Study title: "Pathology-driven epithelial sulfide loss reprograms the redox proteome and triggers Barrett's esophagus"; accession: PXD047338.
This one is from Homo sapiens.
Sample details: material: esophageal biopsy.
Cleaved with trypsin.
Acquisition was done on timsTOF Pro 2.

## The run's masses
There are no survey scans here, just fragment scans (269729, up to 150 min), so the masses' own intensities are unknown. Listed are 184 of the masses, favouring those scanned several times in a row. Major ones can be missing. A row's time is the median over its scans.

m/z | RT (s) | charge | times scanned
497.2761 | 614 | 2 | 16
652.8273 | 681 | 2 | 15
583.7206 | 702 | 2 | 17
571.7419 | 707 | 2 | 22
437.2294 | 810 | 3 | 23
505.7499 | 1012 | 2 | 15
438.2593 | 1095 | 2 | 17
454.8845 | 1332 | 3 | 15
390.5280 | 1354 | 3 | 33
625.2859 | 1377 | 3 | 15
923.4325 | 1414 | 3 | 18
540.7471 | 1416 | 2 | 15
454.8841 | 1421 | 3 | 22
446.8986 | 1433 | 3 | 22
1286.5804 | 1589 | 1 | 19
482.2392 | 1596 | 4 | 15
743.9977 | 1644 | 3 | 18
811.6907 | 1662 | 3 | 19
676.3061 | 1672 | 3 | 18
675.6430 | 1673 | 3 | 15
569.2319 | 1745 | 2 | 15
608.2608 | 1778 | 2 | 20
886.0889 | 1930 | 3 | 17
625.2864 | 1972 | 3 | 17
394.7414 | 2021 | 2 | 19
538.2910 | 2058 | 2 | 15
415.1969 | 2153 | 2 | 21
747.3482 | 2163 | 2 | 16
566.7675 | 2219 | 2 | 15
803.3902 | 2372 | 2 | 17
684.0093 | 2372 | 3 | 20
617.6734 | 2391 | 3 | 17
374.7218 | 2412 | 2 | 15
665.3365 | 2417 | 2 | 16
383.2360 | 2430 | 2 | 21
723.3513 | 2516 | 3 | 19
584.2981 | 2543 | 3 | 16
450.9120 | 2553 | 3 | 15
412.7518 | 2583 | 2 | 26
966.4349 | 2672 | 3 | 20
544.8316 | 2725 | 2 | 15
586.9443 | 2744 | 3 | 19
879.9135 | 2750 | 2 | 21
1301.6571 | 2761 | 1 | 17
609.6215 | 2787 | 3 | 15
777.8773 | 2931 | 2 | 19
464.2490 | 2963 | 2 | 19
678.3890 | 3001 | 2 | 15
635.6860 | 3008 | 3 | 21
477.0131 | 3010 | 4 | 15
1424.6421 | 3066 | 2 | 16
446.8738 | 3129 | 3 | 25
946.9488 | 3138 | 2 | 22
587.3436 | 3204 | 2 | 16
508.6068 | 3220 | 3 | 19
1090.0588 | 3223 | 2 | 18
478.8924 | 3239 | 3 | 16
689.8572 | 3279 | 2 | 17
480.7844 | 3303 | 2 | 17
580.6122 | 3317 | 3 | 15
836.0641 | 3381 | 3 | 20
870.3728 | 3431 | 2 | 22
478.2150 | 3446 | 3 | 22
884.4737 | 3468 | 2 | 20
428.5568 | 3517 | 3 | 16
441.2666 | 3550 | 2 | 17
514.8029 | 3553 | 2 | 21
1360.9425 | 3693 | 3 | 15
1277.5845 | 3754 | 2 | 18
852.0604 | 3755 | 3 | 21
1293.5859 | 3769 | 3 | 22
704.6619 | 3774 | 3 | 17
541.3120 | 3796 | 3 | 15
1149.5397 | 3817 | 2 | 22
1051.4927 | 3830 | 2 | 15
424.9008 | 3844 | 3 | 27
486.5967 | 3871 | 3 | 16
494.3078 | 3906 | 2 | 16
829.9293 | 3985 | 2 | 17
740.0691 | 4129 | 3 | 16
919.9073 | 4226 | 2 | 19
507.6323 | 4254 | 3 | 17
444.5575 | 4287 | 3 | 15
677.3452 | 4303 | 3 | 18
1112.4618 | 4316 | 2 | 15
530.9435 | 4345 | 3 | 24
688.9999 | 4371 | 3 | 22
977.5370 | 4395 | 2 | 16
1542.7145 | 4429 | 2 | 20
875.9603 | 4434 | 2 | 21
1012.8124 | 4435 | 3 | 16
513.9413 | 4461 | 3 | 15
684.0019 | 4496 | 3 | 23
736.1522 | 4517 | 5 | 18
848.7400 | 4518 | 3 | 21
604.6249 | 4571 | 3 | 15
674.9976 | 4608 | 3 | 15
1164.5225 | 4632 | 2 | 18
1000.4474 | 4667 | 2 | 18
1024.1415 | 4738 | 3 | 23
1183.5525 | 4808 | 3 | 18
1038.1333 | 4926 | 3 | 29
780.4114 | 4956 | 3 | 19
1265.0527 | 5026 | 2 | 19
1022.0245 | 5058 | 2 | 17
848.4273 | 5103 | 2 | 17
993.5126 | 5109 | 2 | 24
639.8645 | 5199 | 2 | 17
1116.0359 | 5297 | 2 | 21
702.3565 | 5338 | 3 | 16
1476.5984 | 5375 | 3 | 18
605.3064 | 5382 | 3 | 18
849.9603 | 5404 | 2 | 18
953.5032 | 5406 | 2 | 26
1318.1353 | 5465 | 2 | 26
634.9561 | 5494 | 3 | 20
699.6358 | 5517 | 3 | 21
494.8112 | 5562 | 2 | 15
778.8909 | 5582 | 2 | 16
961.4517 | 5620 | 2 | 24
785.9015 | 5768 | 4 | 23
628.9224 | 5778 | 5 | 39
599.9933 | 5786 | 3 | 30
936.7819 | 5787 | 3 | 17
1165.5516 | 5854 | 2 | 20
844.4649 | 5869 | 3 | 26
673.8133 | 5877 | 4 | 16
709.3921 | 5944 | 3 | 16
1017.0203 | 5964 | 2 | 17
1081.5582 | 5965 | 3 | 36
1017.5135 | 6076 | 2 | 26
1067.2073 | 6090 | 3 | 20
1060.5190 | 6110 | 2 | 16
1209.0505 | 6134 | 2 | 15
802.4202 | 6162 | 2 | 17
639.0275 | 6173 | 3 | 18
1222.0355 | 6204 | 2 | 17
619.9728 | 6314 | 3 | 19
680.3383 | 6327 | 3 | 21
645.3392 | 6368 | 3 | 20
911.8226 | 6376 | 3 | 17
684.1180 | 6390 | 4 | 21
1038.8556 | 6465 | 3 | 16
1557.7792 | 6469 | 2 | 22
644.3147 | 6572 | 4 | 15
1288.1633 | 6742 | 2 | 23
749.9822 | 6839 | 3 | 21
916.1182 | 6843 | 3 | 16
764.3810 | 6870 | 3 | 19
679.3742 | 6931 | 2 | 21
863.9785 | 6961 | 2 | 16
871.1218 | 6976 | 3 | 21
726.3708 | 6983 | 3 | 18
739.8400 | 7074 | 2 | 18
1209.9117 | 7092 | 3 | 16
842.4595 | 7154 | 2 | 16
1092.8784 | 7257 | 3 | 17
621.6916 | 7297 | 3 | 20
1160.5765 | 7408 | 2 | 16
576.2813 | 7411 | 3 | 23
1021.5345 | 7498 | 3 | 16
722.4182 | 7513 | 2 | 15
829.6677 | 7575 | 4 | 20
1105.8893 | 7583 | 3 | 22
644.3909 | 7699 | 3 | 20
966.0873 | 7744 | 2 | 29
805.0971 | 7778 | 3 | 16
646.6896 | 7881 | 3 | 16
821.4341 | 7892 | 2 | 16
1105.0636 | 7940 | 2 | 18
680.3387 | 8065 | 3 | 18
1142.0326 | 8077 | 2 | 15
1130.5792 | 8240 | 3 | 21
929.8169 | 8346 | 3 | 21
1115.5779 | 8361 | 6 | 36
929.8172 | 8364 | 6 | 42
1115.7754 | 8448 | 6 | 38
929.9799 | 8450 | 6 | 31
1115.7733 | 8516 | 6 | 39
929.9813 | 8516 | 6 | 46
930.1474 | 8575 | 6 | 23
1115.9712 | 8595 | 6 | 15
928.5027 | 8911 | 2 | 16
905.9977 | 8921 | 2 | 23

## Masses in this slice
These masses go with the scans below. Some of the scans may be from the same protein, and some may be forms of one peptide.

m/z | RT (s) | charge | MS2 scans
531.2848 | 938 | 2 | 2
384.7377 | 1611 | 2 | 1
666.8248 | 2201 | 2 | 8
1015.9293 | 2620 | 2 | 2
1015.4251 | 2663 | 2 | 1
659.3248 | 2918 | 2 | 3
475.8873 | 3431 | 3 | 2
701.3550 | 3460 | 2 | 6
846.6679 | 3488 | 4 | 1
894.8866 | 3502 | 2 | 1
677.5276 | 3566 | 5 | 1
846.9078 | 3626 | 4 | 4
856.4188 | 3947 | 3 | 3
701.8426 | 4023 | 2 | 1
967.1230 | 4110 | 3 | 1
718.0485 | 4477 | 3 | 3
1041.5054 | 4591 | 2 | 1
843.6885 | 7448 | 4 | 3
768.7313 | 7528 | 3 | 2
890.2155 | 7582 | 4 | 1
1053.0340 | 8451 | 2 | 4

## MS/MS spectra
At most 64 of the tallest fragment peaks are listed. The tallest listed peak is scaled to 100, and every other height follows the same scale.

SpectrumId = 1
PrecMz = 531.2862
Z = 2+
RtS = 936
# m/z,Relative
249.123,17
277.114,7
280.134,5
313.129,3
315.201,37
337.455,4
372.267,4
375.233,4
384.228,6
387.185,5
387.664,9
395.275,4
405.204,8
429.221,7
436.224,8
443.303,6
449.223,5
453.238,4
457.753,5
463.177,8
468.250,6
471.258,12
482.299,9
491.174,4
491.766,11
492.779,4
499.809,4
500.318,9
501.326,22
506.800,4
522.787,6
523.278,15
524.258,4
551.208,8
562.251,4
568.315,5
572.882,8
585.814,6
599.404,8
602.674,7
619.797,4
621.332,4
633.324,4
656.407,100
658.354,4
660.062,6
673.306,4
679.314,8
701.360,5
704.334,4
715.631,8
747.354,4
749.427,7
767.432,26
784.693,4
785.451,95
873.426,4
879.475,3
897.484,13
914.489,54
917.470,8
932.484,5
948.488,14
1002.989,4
Possible identities:
  FEEGVGKPAK | confident, 99%
Source protein: Exocyst complex component 8 (EXOC8, Q8IYI6)
Fragment ions: 656.407: y7, 785.451: y8, 914.489: y9, 315.201: y3, 767.432: y8-H2O, 249.123: a2, 897.484: y9-NH3, 500.318: y5, 463.177: b4, 277.114: b2, 443.303: y4, 384.228: y8-H2O²⁺, 449.223: b9-H2O²⁺, 457.753: y9²⁺, 562.251: b5, 747.354: b7

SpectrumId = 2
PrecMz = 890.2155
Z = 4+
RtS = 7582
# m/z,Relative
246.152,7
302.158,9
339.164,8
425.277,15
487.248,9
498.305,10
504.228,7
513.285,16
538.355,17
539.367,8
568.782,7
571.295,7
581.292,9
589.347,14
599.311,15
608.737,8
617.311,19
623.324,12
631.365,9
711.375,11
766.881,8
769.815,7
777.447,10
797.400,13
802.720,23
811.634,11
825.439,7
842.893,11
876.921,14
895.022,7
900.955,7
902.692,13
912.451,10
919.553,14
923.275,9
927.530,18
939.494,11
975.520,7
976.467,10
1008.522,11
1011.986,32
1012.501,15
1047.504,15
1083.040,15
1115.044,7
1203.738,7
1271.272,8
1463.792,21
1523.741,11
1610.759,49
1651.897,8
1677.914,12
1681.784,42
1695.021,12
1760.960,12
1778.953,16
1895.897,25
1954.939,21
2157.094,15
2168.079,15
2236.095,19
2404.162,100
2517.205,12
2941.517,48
Possible identities:
  SSLESIPLTLLPAAAAAGAAAASGGEEGVGGAGGRDHLR | probable, 90%
Source protein: Exocyst complex component 8 (EXOC8, Q8IYI6)
Fragment ions: 2404.162: y28, 1610.759: y17, 2941.517: y33, 1681.784: y18, 1011.986: y23²⁺, 2236.095: y26, 617.311: b6, 538.355: internal PLTLL, 1047.504: y24²⁺, 425.277: internal IPLT, 876.921: y19²⁺, 1523.741: y16, 976.467: y22²⁺, 504.228: b5

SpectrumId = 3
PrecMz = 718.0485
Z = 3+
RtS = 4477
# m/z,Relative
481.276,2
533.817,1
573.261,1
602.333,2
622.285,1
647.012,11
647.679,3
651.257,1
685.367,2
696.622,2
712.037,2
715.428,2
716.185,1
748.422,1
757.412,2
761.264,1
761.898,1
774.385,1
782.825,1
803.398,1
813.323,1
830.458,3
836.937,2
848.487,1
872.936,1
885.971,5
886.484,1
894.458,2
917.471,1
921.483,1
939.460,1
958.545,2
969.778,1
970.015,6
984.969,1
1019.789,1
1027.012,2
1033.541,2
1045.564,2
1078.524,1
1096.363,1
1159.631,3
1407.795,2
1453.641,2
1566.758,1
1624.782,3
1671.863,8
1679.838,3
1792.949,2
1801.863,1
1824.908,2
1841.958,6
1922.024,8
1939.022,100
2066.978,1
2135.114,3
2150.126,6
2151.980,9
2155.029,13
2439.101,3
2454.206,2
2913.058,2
Possible identities:
  VNPAVIRN[Deamidated]NQSQDLDNLIK | possible, 40%
  VNPAVIRNN[Deamidated]QSQDLDNLIK | unlikely, 35%
  VNPAVIRNNQ[Deamidated]SQDLDNLIK | unlikely, 10%
Source protein: Sciellin (SCEL, O95171)
Fragment ions for the leading candidate: 1939.022: y17, 647.012: y17³⁺, 1671.863: y14, 1841.958: y16, 970.015: y17²⁺, 885.971: y15²⁺, 830.458: y7, 715.428: y6, 1045.564: y9, 712.037: precursor-H2O³⁺, 481.276: b5, 921.483: y16²⁺

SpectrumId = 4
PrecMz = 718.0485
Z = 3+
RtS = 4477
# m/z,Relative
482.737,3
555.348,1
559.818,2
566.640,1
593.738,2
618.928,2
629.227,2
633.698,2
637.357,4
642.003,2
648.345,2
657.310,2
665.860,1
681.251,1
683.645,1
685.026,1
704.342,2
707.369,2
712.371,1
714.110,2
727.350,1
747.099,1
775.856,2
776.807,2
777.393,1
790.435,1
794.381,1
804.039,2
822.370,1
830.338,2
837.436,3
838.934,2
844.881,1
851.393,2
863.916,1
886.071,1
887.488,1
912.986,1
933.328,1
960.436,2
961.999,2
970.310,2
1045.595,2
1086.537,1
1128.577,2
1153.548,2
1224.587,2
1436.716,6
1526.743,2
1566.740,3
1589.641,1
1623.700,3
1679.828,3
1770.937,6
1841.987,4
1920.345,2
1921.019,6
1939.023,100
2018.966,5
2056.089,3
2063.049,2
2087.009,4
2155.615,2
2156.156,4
Possible identities: unknown

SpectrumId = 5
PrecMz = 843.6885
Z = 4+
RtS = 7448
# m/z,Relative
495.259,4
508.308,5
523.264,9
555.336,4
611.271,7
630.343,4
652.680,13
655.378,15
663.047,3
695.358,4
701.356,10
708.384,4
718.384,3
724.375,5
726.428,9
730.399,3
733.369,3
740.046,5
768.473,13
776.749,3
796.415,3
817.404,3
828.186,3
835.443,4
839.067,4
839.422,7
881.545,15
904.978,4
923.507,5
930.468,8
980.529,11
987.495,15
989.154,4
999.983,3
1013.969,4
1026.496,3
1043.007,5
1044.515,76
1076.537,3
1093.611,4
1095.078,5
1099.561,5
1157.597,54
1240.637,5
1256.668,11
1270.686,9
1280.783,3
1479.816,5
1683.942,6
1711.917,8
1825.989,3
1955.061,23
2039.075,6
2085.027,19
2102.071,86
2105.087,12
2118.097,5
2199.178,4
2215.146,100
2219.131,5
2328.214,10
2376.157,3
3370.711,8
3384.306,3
Possible identities:
  VADKIQLINNM[Dioxidation]LDKVNEMIIGGGM[Oxidation]AFTFLK | unlikely, 35%
Source protein: Phosphoglycerate kinase 1 (PGK1, P00558), if the peptide is right
Fragment ions: 2215.146: b19, 2102.071: b18, 1044.515: y10, 1157.597: y11, 2085.027: b18-NH3, 655.378: b6, 881.545: b8, 987.495: y9, 768.473: b7, 701.356: y13²⁺, 2328.214: b20, 1270.686: y12, 726.428: y6, 930.468: y8, 839.422: precursor-NH3⁴⁺, 1043.007: b18-NH3²⁺, 1099.561: b19-NH3²⁺, 508.308: y4, 989.154: b27³⁺, 1026.496: y10-H2O, 776.749: b20³⁺

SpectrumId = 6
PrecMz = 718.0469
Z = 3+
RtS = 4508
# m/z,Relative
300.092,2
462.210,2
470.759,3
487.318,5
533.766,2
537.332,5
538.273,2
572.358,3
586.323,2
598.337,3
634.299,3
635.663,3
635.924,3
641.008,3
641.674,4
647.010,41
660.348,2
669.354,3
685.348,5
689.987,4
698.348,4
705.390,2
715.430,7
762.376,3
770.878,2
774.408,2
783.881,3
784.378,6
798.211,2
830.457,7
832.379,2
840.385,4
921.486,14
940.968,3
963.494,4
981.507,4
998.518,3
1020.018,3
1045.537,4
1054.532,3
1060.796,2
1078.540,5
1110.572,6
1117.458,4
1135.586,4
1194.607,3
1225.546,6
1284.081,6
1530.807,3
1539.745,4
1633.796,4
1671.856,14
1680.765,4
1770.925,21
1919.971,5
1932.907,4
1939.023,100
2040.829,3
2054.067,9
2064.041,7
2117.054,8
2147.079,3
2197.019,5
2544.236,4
Possible identities:
  VNPAVIRN[Deamidated]NQSQDLDNLIK | possible, 40%
  VNPAVIRNN[Deamidated]QSQDLDNLIK | possible, 40%
  VNPAVIRNNQ[Deamidated]SQDLDNLIK | unlikely, 15%
Source protein: Sciellin (SCEL, O95171)
Fragment ions for the leading candidate: 1939.023: y17, 647.010: y17³⁺, 1770.925: y15, 1671.856: y14, 921.486: y16²⁺, 830.457: y7, 715.430: y6, 487.318: y4, 1045.537: y9, 470.759: y8-H2O²⁺, 1194.607: b11, 770.878: y13-H2O²⁺

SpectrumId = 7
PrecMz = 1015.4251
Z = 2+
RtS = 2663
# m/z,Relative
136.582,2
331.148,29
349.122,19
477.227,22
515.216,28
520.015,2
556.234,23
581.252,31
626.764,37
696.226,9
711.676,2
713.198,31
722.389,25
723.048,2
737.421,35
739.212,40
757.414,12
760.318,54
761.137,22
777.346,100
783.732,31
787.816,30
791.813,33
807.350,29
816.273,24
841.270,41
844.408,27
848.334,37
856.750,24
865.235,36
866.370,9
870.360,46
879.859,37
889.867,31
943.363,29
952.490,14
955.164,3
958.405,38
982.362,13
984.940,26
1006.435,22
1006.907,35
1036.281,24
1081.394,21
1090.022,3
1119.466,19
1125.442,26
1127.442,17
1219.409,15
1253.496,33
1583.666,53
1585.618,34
Possible identities:
  NSFVNNTQGDEENGFSDR | possible, 60%
Source protein: Rho GTPase-activating protein 5 (ARHGAP5, Q13017), if the peptide is right
Fragment ions: 777.346: b7, 760.318: b7-NH3, 958.405: y17²⁺, 1006.907: precursor-NH3²⁺, 1253.496: y11, 791.813: y14²⁺, 1125.442: y10, 1006.435: precursor-H2O²⁺

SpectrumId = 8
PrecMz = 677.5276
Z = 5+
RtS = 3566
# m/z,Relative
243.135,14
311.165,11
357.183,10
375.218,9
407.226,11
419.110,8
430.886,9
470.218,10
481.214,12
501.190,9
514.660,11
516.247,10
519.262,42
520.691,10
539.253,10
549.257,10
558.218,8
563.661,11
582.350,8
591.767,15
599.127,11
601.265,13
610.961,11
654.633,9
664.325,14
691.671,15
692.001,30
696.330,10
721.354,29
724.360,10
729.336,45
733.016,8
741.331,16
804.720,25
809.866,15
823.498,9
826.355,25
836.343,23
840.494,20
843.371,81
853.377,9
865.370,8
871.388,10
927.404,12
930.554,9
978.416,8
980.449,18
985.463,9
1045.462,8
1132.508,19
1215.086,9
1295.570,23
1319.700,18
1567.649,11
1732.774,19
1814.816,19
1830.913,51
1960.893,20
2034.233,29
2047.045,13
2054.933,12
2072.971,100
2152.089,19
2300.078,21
Possible identities:
  NTNRDQNLENLIEVNSHVSENKNGSSNTGAK | possible, 60%
Source protein: Sciellin (SCEL, O95171), if the peptide is right
Fragment ions: 2072.971: b18-H2O, 843.371: b7, 729.336: b6, 721.354: y8, 826.355: b7-NH3, 591.767: b10-NH3²⁺, 664.325: y7, 601.265: b5, 2054.933: y20-NH3, 470.218: b8-NH3²⁺

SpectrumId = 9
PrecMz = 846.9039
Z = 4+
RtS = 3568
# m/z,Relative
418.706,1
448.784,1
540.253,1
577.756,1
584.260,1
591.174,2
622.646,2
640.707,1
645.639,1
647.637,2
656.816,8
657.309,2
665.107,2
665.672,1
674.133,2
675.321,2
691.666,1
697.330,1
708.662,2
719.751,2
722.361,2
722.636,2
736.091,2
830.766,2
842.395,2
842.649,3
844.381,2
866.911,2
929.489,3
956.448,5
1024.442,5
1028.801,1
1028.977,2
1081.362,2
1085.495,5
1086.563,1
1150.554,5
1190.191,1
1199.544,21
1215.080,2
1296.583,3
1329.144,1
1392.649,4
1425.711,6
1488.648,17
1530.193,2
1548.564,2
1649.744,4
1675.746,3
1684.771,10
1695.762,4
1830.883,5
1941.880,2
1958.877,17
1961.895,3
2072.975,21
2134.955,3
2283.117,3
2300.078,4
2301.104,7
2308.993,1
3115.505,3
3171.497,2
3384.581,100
Possible identities:
  NTNRDQNLENLIEVNSHVSENKN[Deamidated]GSSNTGAK | possible, 60%
  NTNRDQNLENLIEVNSHVSEN[Deamidated]KNGSSNTGAK | unlikely, 10%
  NTNRDQNLENLIEVNSHVSENKNGSSN[Deamidated]TGAK | unlikely, 10%
Source protein: Sciellin (SCEL, O95171), if the peptide is right
Fragment ions for the leading candidate: 3384.581: precursor, 2072.975: y20, 1199.544: b10, 656.816: b11²⁺, 1425.711: b12, 1085.495: b9, 1150.554: y22²⁺, 956.448: b8, 1830.883: y18, 2300.078: y22, 1392.649: y26²⁺, 2283.117: y22-NH3, 842.649: precursor-NH3⁴⁺, 842.395: precursor-H2O⁴⁺, 1941.880: y19-H2O, 1215.080: y23²⁺, 697.330: y14²⁺, 691.666: y20³⁺

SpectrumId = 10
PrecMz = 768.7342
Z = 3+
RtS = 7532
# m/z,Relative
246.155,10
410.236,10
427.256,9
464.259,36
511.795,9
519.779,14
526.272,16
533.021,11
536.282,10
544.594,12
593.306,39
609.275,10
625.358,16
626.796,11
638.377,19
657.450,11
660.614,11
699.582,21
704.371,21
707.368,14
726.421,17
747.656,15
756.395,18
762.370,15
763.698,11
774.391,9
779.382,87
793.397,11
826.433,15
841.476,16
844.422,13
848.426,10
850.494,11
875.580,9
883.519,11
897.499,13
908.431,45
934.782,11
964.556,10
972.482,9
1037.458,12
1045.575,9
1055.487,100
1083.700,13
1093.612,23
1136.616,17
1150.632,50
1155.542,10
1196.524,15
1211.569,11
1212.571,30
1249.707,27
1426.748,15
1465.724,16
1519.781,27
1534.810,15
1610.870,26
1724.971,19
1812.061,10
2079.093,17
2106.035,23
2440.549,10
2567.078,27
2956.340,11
Possible identities:
  AKQIVWNGPVGVFEWEAFAR | confident, 99%
Source protein: Phosphoglycerate kinase 1 (PGK1, P00558)
Fragment ions: 1055.487: y8, 779.382: y6, 1150.632: b11, 908.431: y7, 593.306: y5, 464.259: y4, 1249.707: b12, 1093.612: b10, 726.421: b6, 625.358: b12²⁺, 762.370: y6-NH3, 897.499: b8, 1211.569: y10, 246.155: y2

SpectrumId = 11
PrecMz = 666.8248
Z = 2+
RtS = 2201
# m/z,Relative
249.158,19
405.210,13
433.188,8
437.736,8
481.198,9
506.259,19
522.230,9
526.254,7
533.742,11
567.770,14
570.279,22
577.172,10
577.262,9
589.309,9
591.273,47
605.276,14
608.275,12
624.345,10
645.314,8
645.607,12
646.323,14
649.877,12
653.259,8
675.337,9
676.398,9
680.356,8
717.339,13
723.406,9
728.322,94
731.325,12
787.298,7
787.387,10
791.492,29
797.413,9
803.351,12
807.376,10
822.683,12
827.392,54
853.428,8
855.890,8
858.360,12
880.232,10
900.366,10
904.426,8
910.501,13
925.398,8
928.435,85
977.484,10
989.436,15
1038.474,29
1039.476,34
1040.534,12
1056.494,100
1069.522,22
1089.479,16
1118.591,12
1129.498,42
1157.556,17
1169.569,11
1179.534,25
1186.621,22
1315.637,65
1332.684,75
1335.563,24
Possible identities:
  YIQTVYSTSDR | confident, 99%
Source protein: Sciellin (SCEL, O95171)
Fragment ions: 1056.494: y9, 728.322: y6, 928.435: y8, 827.392: y7, 1039.476: y9-NH3, 1038.474: y9-H2O, 249.158: a2, 506.259: b4, 405.210: b3, 1169.569: y10

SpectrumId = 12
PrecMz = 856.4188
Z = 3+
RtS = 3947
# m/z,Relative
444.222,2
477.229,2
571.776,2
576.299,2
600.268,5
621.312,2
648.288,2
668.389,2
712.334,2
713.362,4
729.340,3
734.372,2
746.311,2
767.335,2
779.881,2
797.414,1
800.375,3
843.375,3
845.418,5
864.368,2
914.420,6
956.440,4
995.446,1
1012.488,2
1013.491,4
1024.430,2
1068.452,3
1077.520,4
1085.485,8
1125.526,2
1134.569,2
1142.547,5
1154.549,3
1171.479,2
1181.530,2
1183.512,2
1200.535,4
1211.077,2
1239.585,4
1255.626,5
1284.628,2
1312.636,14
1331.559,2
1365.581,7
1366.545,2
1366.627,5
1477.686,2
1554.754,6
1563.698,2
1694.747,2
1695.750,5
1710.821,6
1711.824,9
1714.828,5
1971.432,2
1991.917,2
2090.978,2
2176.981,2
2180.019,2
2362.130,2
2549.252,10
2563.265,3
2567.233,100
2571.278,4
Possible identities:
  NTNRDQNLENLIEVNSHVSENK | confident, 99%
Source protein: Sciellin (SCEL, O95171)
Fragment ions: 2567.233: precursor, 1312.636: b11, 1085.485: b9, 914.420: y8, 1554.754: b13, 600.268: b10²⁺, 1255.626: y11, 1142.547: y10, 956.440: b8, 713.362: y6, 1013.491: y9, 843.375: b7, 800.375: y7, 1068.452: b9-NH3, 729.340: b6, 477.229: y4, 1181.530: b10-H2O, 1284.628: a11, 1991.917: b17, 1211.077: b21²⁺, 576.299: y5, 1125.526: y10-NH3, 571.776: y10²⁺

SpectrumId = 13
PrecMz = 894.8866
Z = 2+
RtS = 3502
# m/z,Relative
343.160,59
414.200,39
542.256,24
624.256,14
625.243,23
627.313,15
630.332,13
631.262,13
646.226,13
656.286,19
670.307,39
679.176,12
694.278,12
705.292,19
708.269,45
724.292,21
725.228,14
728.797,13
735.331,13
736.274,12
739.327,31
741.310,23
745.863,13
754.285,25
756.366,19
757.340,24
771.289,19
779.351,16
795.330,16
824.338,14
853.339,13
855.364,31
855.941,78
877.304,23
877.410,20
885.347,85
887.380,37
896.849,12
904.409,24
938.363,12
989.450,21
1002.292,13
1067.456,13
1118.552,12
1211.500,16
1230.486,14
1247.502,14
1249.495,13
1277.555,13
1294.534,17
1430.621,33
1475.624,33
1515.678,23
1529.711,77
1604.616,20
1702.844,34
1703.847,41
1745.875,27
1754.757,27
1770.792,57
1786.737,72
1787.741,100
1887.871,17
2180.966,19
Possible identities:
  DNLAQQSFNM[Oxidation]EQANY | probable, 90%
Source protein: Charged multivesicular body protein 5 (CHMP5, Q9NZZ3)
Fragment ions: 885.347: y7, 343.160: b3, 670.307: b6, 414.200: b4, 887.380: b8-NH3, 1475.624: b13-H2O, 739.327: b7-H2O, 754.285: y6-NH3, 904.409: b8, 542.256: b5, 757.340: b7, 771.289: y6, 1294.534: b11, 1230.486: y10-NH3, 1247.502: y10, 624.256: y5

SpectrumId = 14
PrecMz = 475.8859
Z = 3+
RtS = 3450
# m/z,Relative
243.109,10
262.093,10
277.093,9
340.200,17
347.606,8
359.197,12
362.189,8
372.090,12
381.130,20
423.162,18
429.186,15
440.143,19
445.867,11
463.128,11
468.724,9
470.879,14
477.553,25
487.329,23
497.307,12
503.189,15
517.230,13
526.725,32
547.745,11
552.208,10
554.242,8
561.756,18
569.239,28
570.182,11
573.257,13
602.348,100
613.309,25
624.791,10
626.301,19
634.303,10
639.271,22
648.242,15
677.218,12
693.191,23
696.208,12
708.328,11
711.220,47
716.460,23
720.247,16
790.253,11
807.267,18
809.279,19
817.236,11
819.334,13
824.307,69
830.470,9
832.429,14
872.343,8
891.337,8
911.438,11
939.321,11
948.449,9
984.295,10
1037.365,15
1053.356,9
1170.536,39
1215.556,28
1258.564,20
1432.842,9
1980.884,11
Possible identities: unknown

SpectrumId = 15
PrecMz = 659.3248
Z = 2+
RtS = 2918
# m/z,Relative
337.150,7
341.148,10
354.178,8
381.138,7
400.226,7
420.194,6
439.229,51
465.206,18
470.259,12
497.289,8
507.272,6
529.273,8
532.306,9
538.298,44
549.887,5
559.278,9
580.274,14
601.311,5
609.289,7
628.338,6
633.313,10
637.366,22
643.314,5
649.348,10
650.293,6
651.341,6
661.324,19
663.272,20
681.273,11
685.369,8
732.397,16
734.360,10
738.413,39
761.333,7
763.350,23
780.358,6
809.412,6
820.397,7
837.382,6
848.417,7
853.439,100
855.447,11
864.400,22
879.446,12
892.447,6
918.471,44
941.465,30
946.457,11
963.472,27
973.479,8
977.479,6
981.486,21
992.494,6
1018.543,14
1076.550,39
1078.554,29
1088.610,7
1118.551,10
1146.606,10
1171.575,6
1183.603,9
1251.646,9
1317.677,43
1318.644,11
Possible identities:
  [Gln->pyro-Glu]-QAGPQDTVVYTR | confident, 99%
Source protein: Sciellin (SCEL, O95171)
Fragment ions: 853.439: y7, 439.229: y3, 538.298: y4, 738.413: y6, 1078.554: y9, 637.366: y5, 663.272: b7-H2O, 465.206: b5, 1118.551: y10-NH3, 354.178: internal AGPQ, 337.150: b4, 780.358: b8

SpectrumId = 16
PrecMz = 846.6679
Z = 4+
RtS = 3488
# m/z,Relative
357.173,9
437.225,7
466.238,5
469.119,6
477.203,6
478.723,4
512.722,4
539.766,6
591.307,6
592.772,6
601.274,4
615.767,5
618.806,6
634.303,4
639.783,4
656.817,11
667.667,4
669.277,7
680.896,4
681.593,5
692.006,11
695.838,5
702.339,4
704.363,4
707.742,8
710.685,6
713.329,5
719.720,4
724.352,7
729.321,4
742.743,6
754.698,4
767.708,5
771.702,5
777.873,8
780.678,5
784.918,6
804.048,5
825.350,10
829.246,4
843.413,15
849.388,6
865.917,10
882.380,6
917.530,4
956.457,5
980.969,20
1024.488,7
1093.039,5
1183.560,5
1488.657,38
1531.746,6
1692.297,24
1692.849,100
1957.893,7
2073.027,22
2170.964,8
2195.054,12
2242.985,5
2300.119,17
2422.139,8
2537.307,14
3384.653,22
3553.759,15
Possible identities:
  NTNRDQNLENLIEVNSHVSENKNGSSNTGAK | possible, 60%
Source protein: Sciellin (SCEL, O95171), if the peptide is right
Fragment ions: 2073.027: b18-H2O, 656.817: b11²⁺, 825.350: b7-H2O, 865.917: y17²⁺, 777.873: b13²⁺, 1093.039: y21²⁺, 956.457: b8, 704.363: b12-H2O²⁺, 601.274: b5, 729.321: b6, 478.723: b8²⁺

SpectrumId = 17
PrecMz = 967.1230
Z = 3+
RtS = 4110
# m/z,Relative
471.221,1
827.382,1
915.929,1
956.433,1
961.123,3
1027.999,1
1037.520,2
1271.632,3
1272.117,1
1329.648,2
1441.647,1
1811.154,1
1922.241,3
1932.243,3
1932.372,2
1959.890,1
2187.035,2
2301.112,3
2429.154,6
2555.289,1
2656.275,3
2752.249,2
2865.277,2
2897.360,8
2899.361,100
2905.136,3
Possible identities:
  DQNLENLIEVNSHVSENKN[Deamidated]GSSNTGAK | unlikely, 35%
  DQNLENLIEVN[Deamidated]SHVSENKNGSSNTGAK | unlikely, 5%
  DQNLENLIEVNSHVSEN[Deamidated]KNGSSNTGAK | unlikely, 5%
  DQNLENLIEVNSHVSENKNGSSN[Deamidated]TGAK | unlikely, 5%
Source protein: Sciellin (SCEL, O95171), if the peptide is right
Fragment ions for the leading candidate: 2899.361: precursor, 2429.154: y23, 2656.275: y25, 1271.632: y24²⁺, 961.123: precursor-H2O³⁺, 1959.890: y19, 1027.999: y20-H2O²⁺, 471.221: b4, 915.929: y18²⁺, 827.382: b7

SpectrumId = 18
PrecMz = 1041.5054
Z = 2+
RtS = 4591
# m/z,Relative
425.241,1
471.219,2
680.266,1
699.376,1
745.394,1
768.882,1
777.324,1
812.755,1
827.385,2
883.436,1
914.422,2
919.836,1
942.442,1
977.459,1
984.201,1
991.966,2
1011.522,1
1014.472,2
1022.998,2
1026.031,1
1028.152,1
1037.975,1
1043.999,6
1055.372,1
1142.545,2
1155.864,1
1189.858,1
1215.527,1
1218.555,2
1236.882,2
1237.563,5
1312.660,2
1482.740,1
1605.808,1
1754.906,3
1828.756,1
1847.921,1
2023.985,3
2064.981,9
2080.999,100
Against scan 12, this peptide measures about 485.24 Da lighter. Recurring here: that scan's y8 and y10. Shifted by that mass: that scan's b11 to 827.385 (b7 here).
Possible identities:
  DQNLENLIEVNSHVSENK | probable, 90%
Source protein: Sciellin (SCEL, O95171)
Fragment ions: 827.385: b7, 914.422: y8, 471.219: b4, 1142.545: y10, 1605.808: b14, 1482.740: y13

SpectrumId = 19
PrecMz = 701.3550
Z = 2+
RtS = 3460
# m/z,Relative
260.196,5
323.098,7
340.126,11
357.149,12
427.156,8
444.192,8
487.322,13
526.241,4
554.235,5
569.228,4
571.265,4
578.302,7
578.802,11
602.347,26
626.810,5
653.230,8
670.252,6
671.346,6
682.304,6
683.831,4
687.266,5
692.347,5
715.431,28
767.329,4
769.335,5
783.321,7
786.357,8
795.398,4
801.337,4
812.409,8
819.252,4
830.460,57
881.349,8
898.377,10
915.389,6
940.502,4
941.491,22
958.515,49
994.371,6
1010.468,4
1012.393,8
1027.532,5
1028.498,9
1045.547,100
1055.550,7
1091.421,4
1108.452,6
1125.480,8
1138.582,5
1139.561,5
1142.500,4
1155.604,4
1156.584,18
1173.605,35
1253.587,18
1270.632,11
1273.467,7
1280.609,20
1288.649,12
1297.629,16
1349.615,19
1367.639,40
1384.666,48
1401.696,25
Possible identities:
  NNQSQDLDNLIK | confident, 99%
Source protein: Sciellin (SCEL, O95171)
Fragment ions: 1045.547: y9, 830.460: y7, 958.515: y8, 1173.605: y10, 715.431: y6, 602.347: y5, 1401.696: precursor, 941.491: y8-NH3, 1156.584: y10-NH3, 487.322: y4, 357.149: b3, 340.126: b3-NH3, 1270.632: y11-NH3, 578.802: y10-H2O²⁺ 13C, 1125.480: b10-NH3, 1012.393: b9-NH3, 427.156: b4-NH3, 578.302: y10-H2O²⁺, 783.321: b7-NH3, 687.266: b6, 692.347: precursor-H2O²⁺, 1027.532: y9-H2O, 260.196: y2, 1155.604: y10-H2O, 940.502: y8-H2O, 1142.500: b10

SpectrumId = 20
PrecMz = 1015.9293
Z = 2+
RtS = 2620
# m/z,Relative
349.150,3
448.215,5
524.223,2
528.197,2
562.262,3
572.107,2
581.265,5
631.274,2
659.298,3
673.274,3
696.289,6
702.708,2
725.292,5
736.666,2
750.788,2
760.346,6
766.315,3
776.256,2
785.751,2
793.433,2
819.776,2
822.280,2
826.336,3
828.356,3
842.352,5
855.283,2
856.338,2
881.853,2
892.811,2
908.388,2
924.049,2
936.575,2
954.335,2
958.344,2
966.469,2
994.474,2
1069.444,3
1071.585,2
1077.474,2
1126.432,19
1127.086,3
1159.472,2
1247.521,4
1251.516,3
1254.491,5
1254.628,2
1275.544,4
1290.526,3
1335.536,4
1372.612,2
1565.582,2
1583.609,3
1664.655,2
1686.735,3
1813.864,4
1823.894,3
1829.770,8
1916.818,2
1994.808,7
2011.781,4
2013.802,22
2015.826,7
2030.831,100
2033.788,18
Possible identities:
  NSFVNNTQGDEEN[Deamidated]GFSDR | probable, 90%
Source protein: Rho GTPase-activating protein 5 (ARHGAP5, Q13017)
Fragment ions: 2030.831: precursor, 1126.432: y10, 1829.770: y16, 696.289: y6, 581.265: y5, 1254.491: y11, 448.215: b4, 1335.536: b12, 1583.609: y14, 562.262: b5, 349.150: b3, 1916.818: y17, 1077.474: b10, 1664.655: y15-H2O, 1565.582: y14-H2O

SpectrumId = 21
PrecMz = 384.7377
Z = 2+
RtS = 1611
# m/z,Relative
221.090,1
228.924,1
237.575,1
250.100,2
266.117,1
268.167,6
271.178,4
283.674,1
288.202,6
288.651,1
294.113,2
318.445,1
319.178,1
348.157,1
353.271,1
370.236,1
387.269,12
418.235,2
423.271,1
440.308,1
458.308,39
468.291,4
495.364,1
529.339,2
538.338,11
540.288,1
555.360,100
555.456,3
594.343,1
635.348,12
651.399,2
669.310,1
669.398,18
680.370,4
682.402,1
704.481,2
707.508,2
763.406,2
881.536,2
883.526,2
Possible identities:
  VNPAVIR | confident, 99%
Source protein: Sciellin (SCEL, O95171)
Fragment ions: 555.360: y5, 458.308: y4, 669.398: y6, 387.269: y3, 538.338: y5-NH3, 268.167: internal PAV, 288.202: y2, 271.178: y2-NH3

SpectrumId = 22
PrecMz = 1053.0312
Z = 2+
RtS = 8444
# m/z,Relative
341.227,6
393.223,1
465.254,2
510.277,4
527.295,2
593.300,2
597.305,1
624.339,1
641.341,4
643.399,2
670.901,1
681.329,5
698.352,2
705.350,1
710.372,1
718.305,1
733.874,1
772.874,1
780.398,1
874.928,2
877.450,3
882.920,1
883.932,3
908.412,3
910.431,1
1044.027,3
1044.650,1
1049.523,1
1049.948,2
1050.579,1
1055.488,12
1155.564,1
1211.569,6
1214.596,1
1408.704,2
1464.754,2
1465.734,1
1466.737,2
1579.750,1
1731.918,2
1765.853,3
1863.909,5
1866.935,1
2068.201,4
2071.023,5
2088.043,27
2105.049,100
Against scan 10, the neutral mass is about 199.13 Da lighter. Recurring here: that scan's y5, y7, y8 and y10. Moved by the same mass: that scan's b6 to 527.295 (b4 here), b8 to 698.352 (b6 here), b12 to 1050.579 (b10 here).
Possible identities:
  QIVWNGPVGVFEWEAFAR | confident, 99%
Source protein: Phosphoglycerate kinase 1 (PGK1, P00558)
Fragment ions: 2105.049: precursor, 1055.488: y8, 1211.569: y10, 1863.909: y16, 681.329: b6-NH3, 641.341: b5, 510.277: b4-NH3, 908.412: y7, 1044.027: precursor-H2O²⁺, 877.450: b8-NH3, 593.300: y5, 698.352: b6, 527.295: b4, 1464.754: y13, 1050.579: b10, 393.223: y3, 882.920: y15²⁺

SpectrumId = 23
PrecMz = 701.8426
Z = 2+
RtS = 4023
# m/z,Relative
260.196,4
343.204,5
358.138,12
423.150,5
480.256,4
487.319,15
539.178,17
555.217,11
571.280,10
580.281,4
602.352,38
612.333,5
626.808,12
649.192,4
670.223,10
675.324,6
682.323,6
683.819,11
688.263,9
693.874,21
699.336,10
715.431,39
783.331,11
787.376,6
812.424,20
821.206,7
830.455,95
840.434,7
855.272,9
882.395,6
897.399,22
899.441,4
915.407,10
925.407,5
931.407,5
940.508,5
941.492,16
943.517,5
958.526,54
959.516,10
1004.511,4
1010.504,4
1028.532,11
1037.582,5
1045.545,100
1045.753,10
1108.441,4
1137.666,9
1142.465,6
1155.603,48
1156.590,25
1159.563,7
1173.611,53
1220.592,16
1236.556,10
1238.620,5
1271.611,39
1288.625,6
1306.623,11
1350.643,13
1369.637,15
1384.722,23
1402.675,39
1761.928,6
Against scan 19, this peptide measures about 0.98 Da heavier. The peaks in common include scan 19's y2, y4, y5, y6, y7, y8, y9 and y10.
Possible identities:
  NN[Deamidated]QSQDLDNLIK | possible, 55%
  N[Deamidated]NQSQDLDNLIK | possible, 40%
Source protein: Sciellin (SCEL, O95171)
Fragment ions for the leading candidate: 1045.545: y9, 830.455: y7, 958.526: y8, 1173.611: y10, 1155.603: y10-H2O, 715.431: y6, 1402.675: precursor, 1271.611: y11-NH3, 602.352: y5, 1156.590: y10-NH3, 941.492: y8-NH3, 487.319: y4, 358.138: b3, 783.331: b7-H2O, 555.217: b5-H2O, 1028.532: y9-NH3, 688.263: b6, 1288.625: y11, 940.508: y8-H2O, 260.196: y2

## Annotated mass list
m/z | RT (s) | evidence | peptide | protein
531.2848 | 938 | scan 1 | FEEGVGKPAK | EXOC8
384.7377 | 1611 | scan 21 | VNPAVIR | SCEL
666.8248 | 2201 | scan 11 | YIQTVYSTSDR | SCEL
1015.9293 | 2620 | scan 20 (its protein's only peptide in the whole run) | NSFVNNTQGDEEN[Deamidated]GFSDR | ARHGAP5 (rests on one peptide)
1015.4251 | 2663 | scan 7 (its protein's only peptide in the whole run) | NSFVNNTQGDEENGFSDR (uncertain) | ARHGAP5, if the peptide is right (rests on one peptide)
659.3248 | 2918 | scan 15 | [Gln->pyro-Glu]-QAGPQDTVVYTR | SCEL
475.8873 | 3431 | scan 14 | not assigned | -
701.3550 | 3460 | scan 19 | NNQSQDLDNLIK | SCEL
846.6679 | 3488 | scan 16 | NTNRDQNLENLIEVNSHVSENKNGSSNTGAK (uncertain) | SCEL, if the peptide is right
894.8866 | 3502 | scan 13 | DNLAQQSFNM[Oxidation]EQANY | CHMP5
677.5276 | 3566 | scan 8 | NTNRDQNLENLIEVNSHVSENKNGSSNTGAK (uncertain) | SCEL, if the peptide is right
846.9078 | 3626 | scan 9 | NTNRDQNLENLIEVNSHVSENKN[Deamidated]GSSNTGAK (uncertain) | SCEL, if the peptide is right
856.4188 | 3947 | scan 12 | NTNRDQNLENLIEVNSHVSENK | SCEL
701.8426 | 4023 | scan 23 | NN[Deamidated]QSQDLDNLIK (site uncertain) | SCEL
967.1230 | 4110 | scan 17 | DQNLENLIEVNSHVSENKN[Deamidated]GSSNTGAK (only a guess) | SCEL, if the peptide is right
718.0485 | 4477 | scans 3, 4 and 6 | VNPAVIRN[Deamidated]NQSQDLDNLIK (site uncertain) | SCEL
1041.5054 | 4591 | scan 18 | DQNLENLIEVNSHVSENK | SCEL
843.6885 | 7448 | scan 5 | VADKIQLINNM[Dioxidation]LDKVNEMIIGGGM[Oxidation]AFTFLK (only a guess) | PGK1, if the peptide is right
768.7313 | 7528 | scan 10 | AKQIVWNGPVGVFEWEAFAR | PGK1
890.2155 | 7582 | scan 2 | SSLESIPLTLLPAAAAAGAAAASGGEEGVGGAGGRDHLR | EXOC8
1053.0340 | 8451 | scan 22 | QIVWNGPVGVFEWEAFAR | PGK1

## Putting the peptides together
- Scans 1 and 2: 2 peptides of Exocyst complex component 8 (EXOC8, Q8IYI6). These scans cover residues 96-134 and 693-702 of its 725 residues.
- Scans 3, 6, 11, 12, 15, 18, 19, 21 and 23: 7 peptides of Sciellin (SCEL, O95171). These scans cover residues 514-532, 540-561, 571-582 and 603-613 of its 688 residues. Scans 8, 9, 16 and 17 may belong here too.
- Scans 10 and 22: 2 peptides of Phosphoglycerate kinase 1 (PGK1, P00558). These scans cover residues 331-350 of its 417 residues. Scan 5 may belong here too.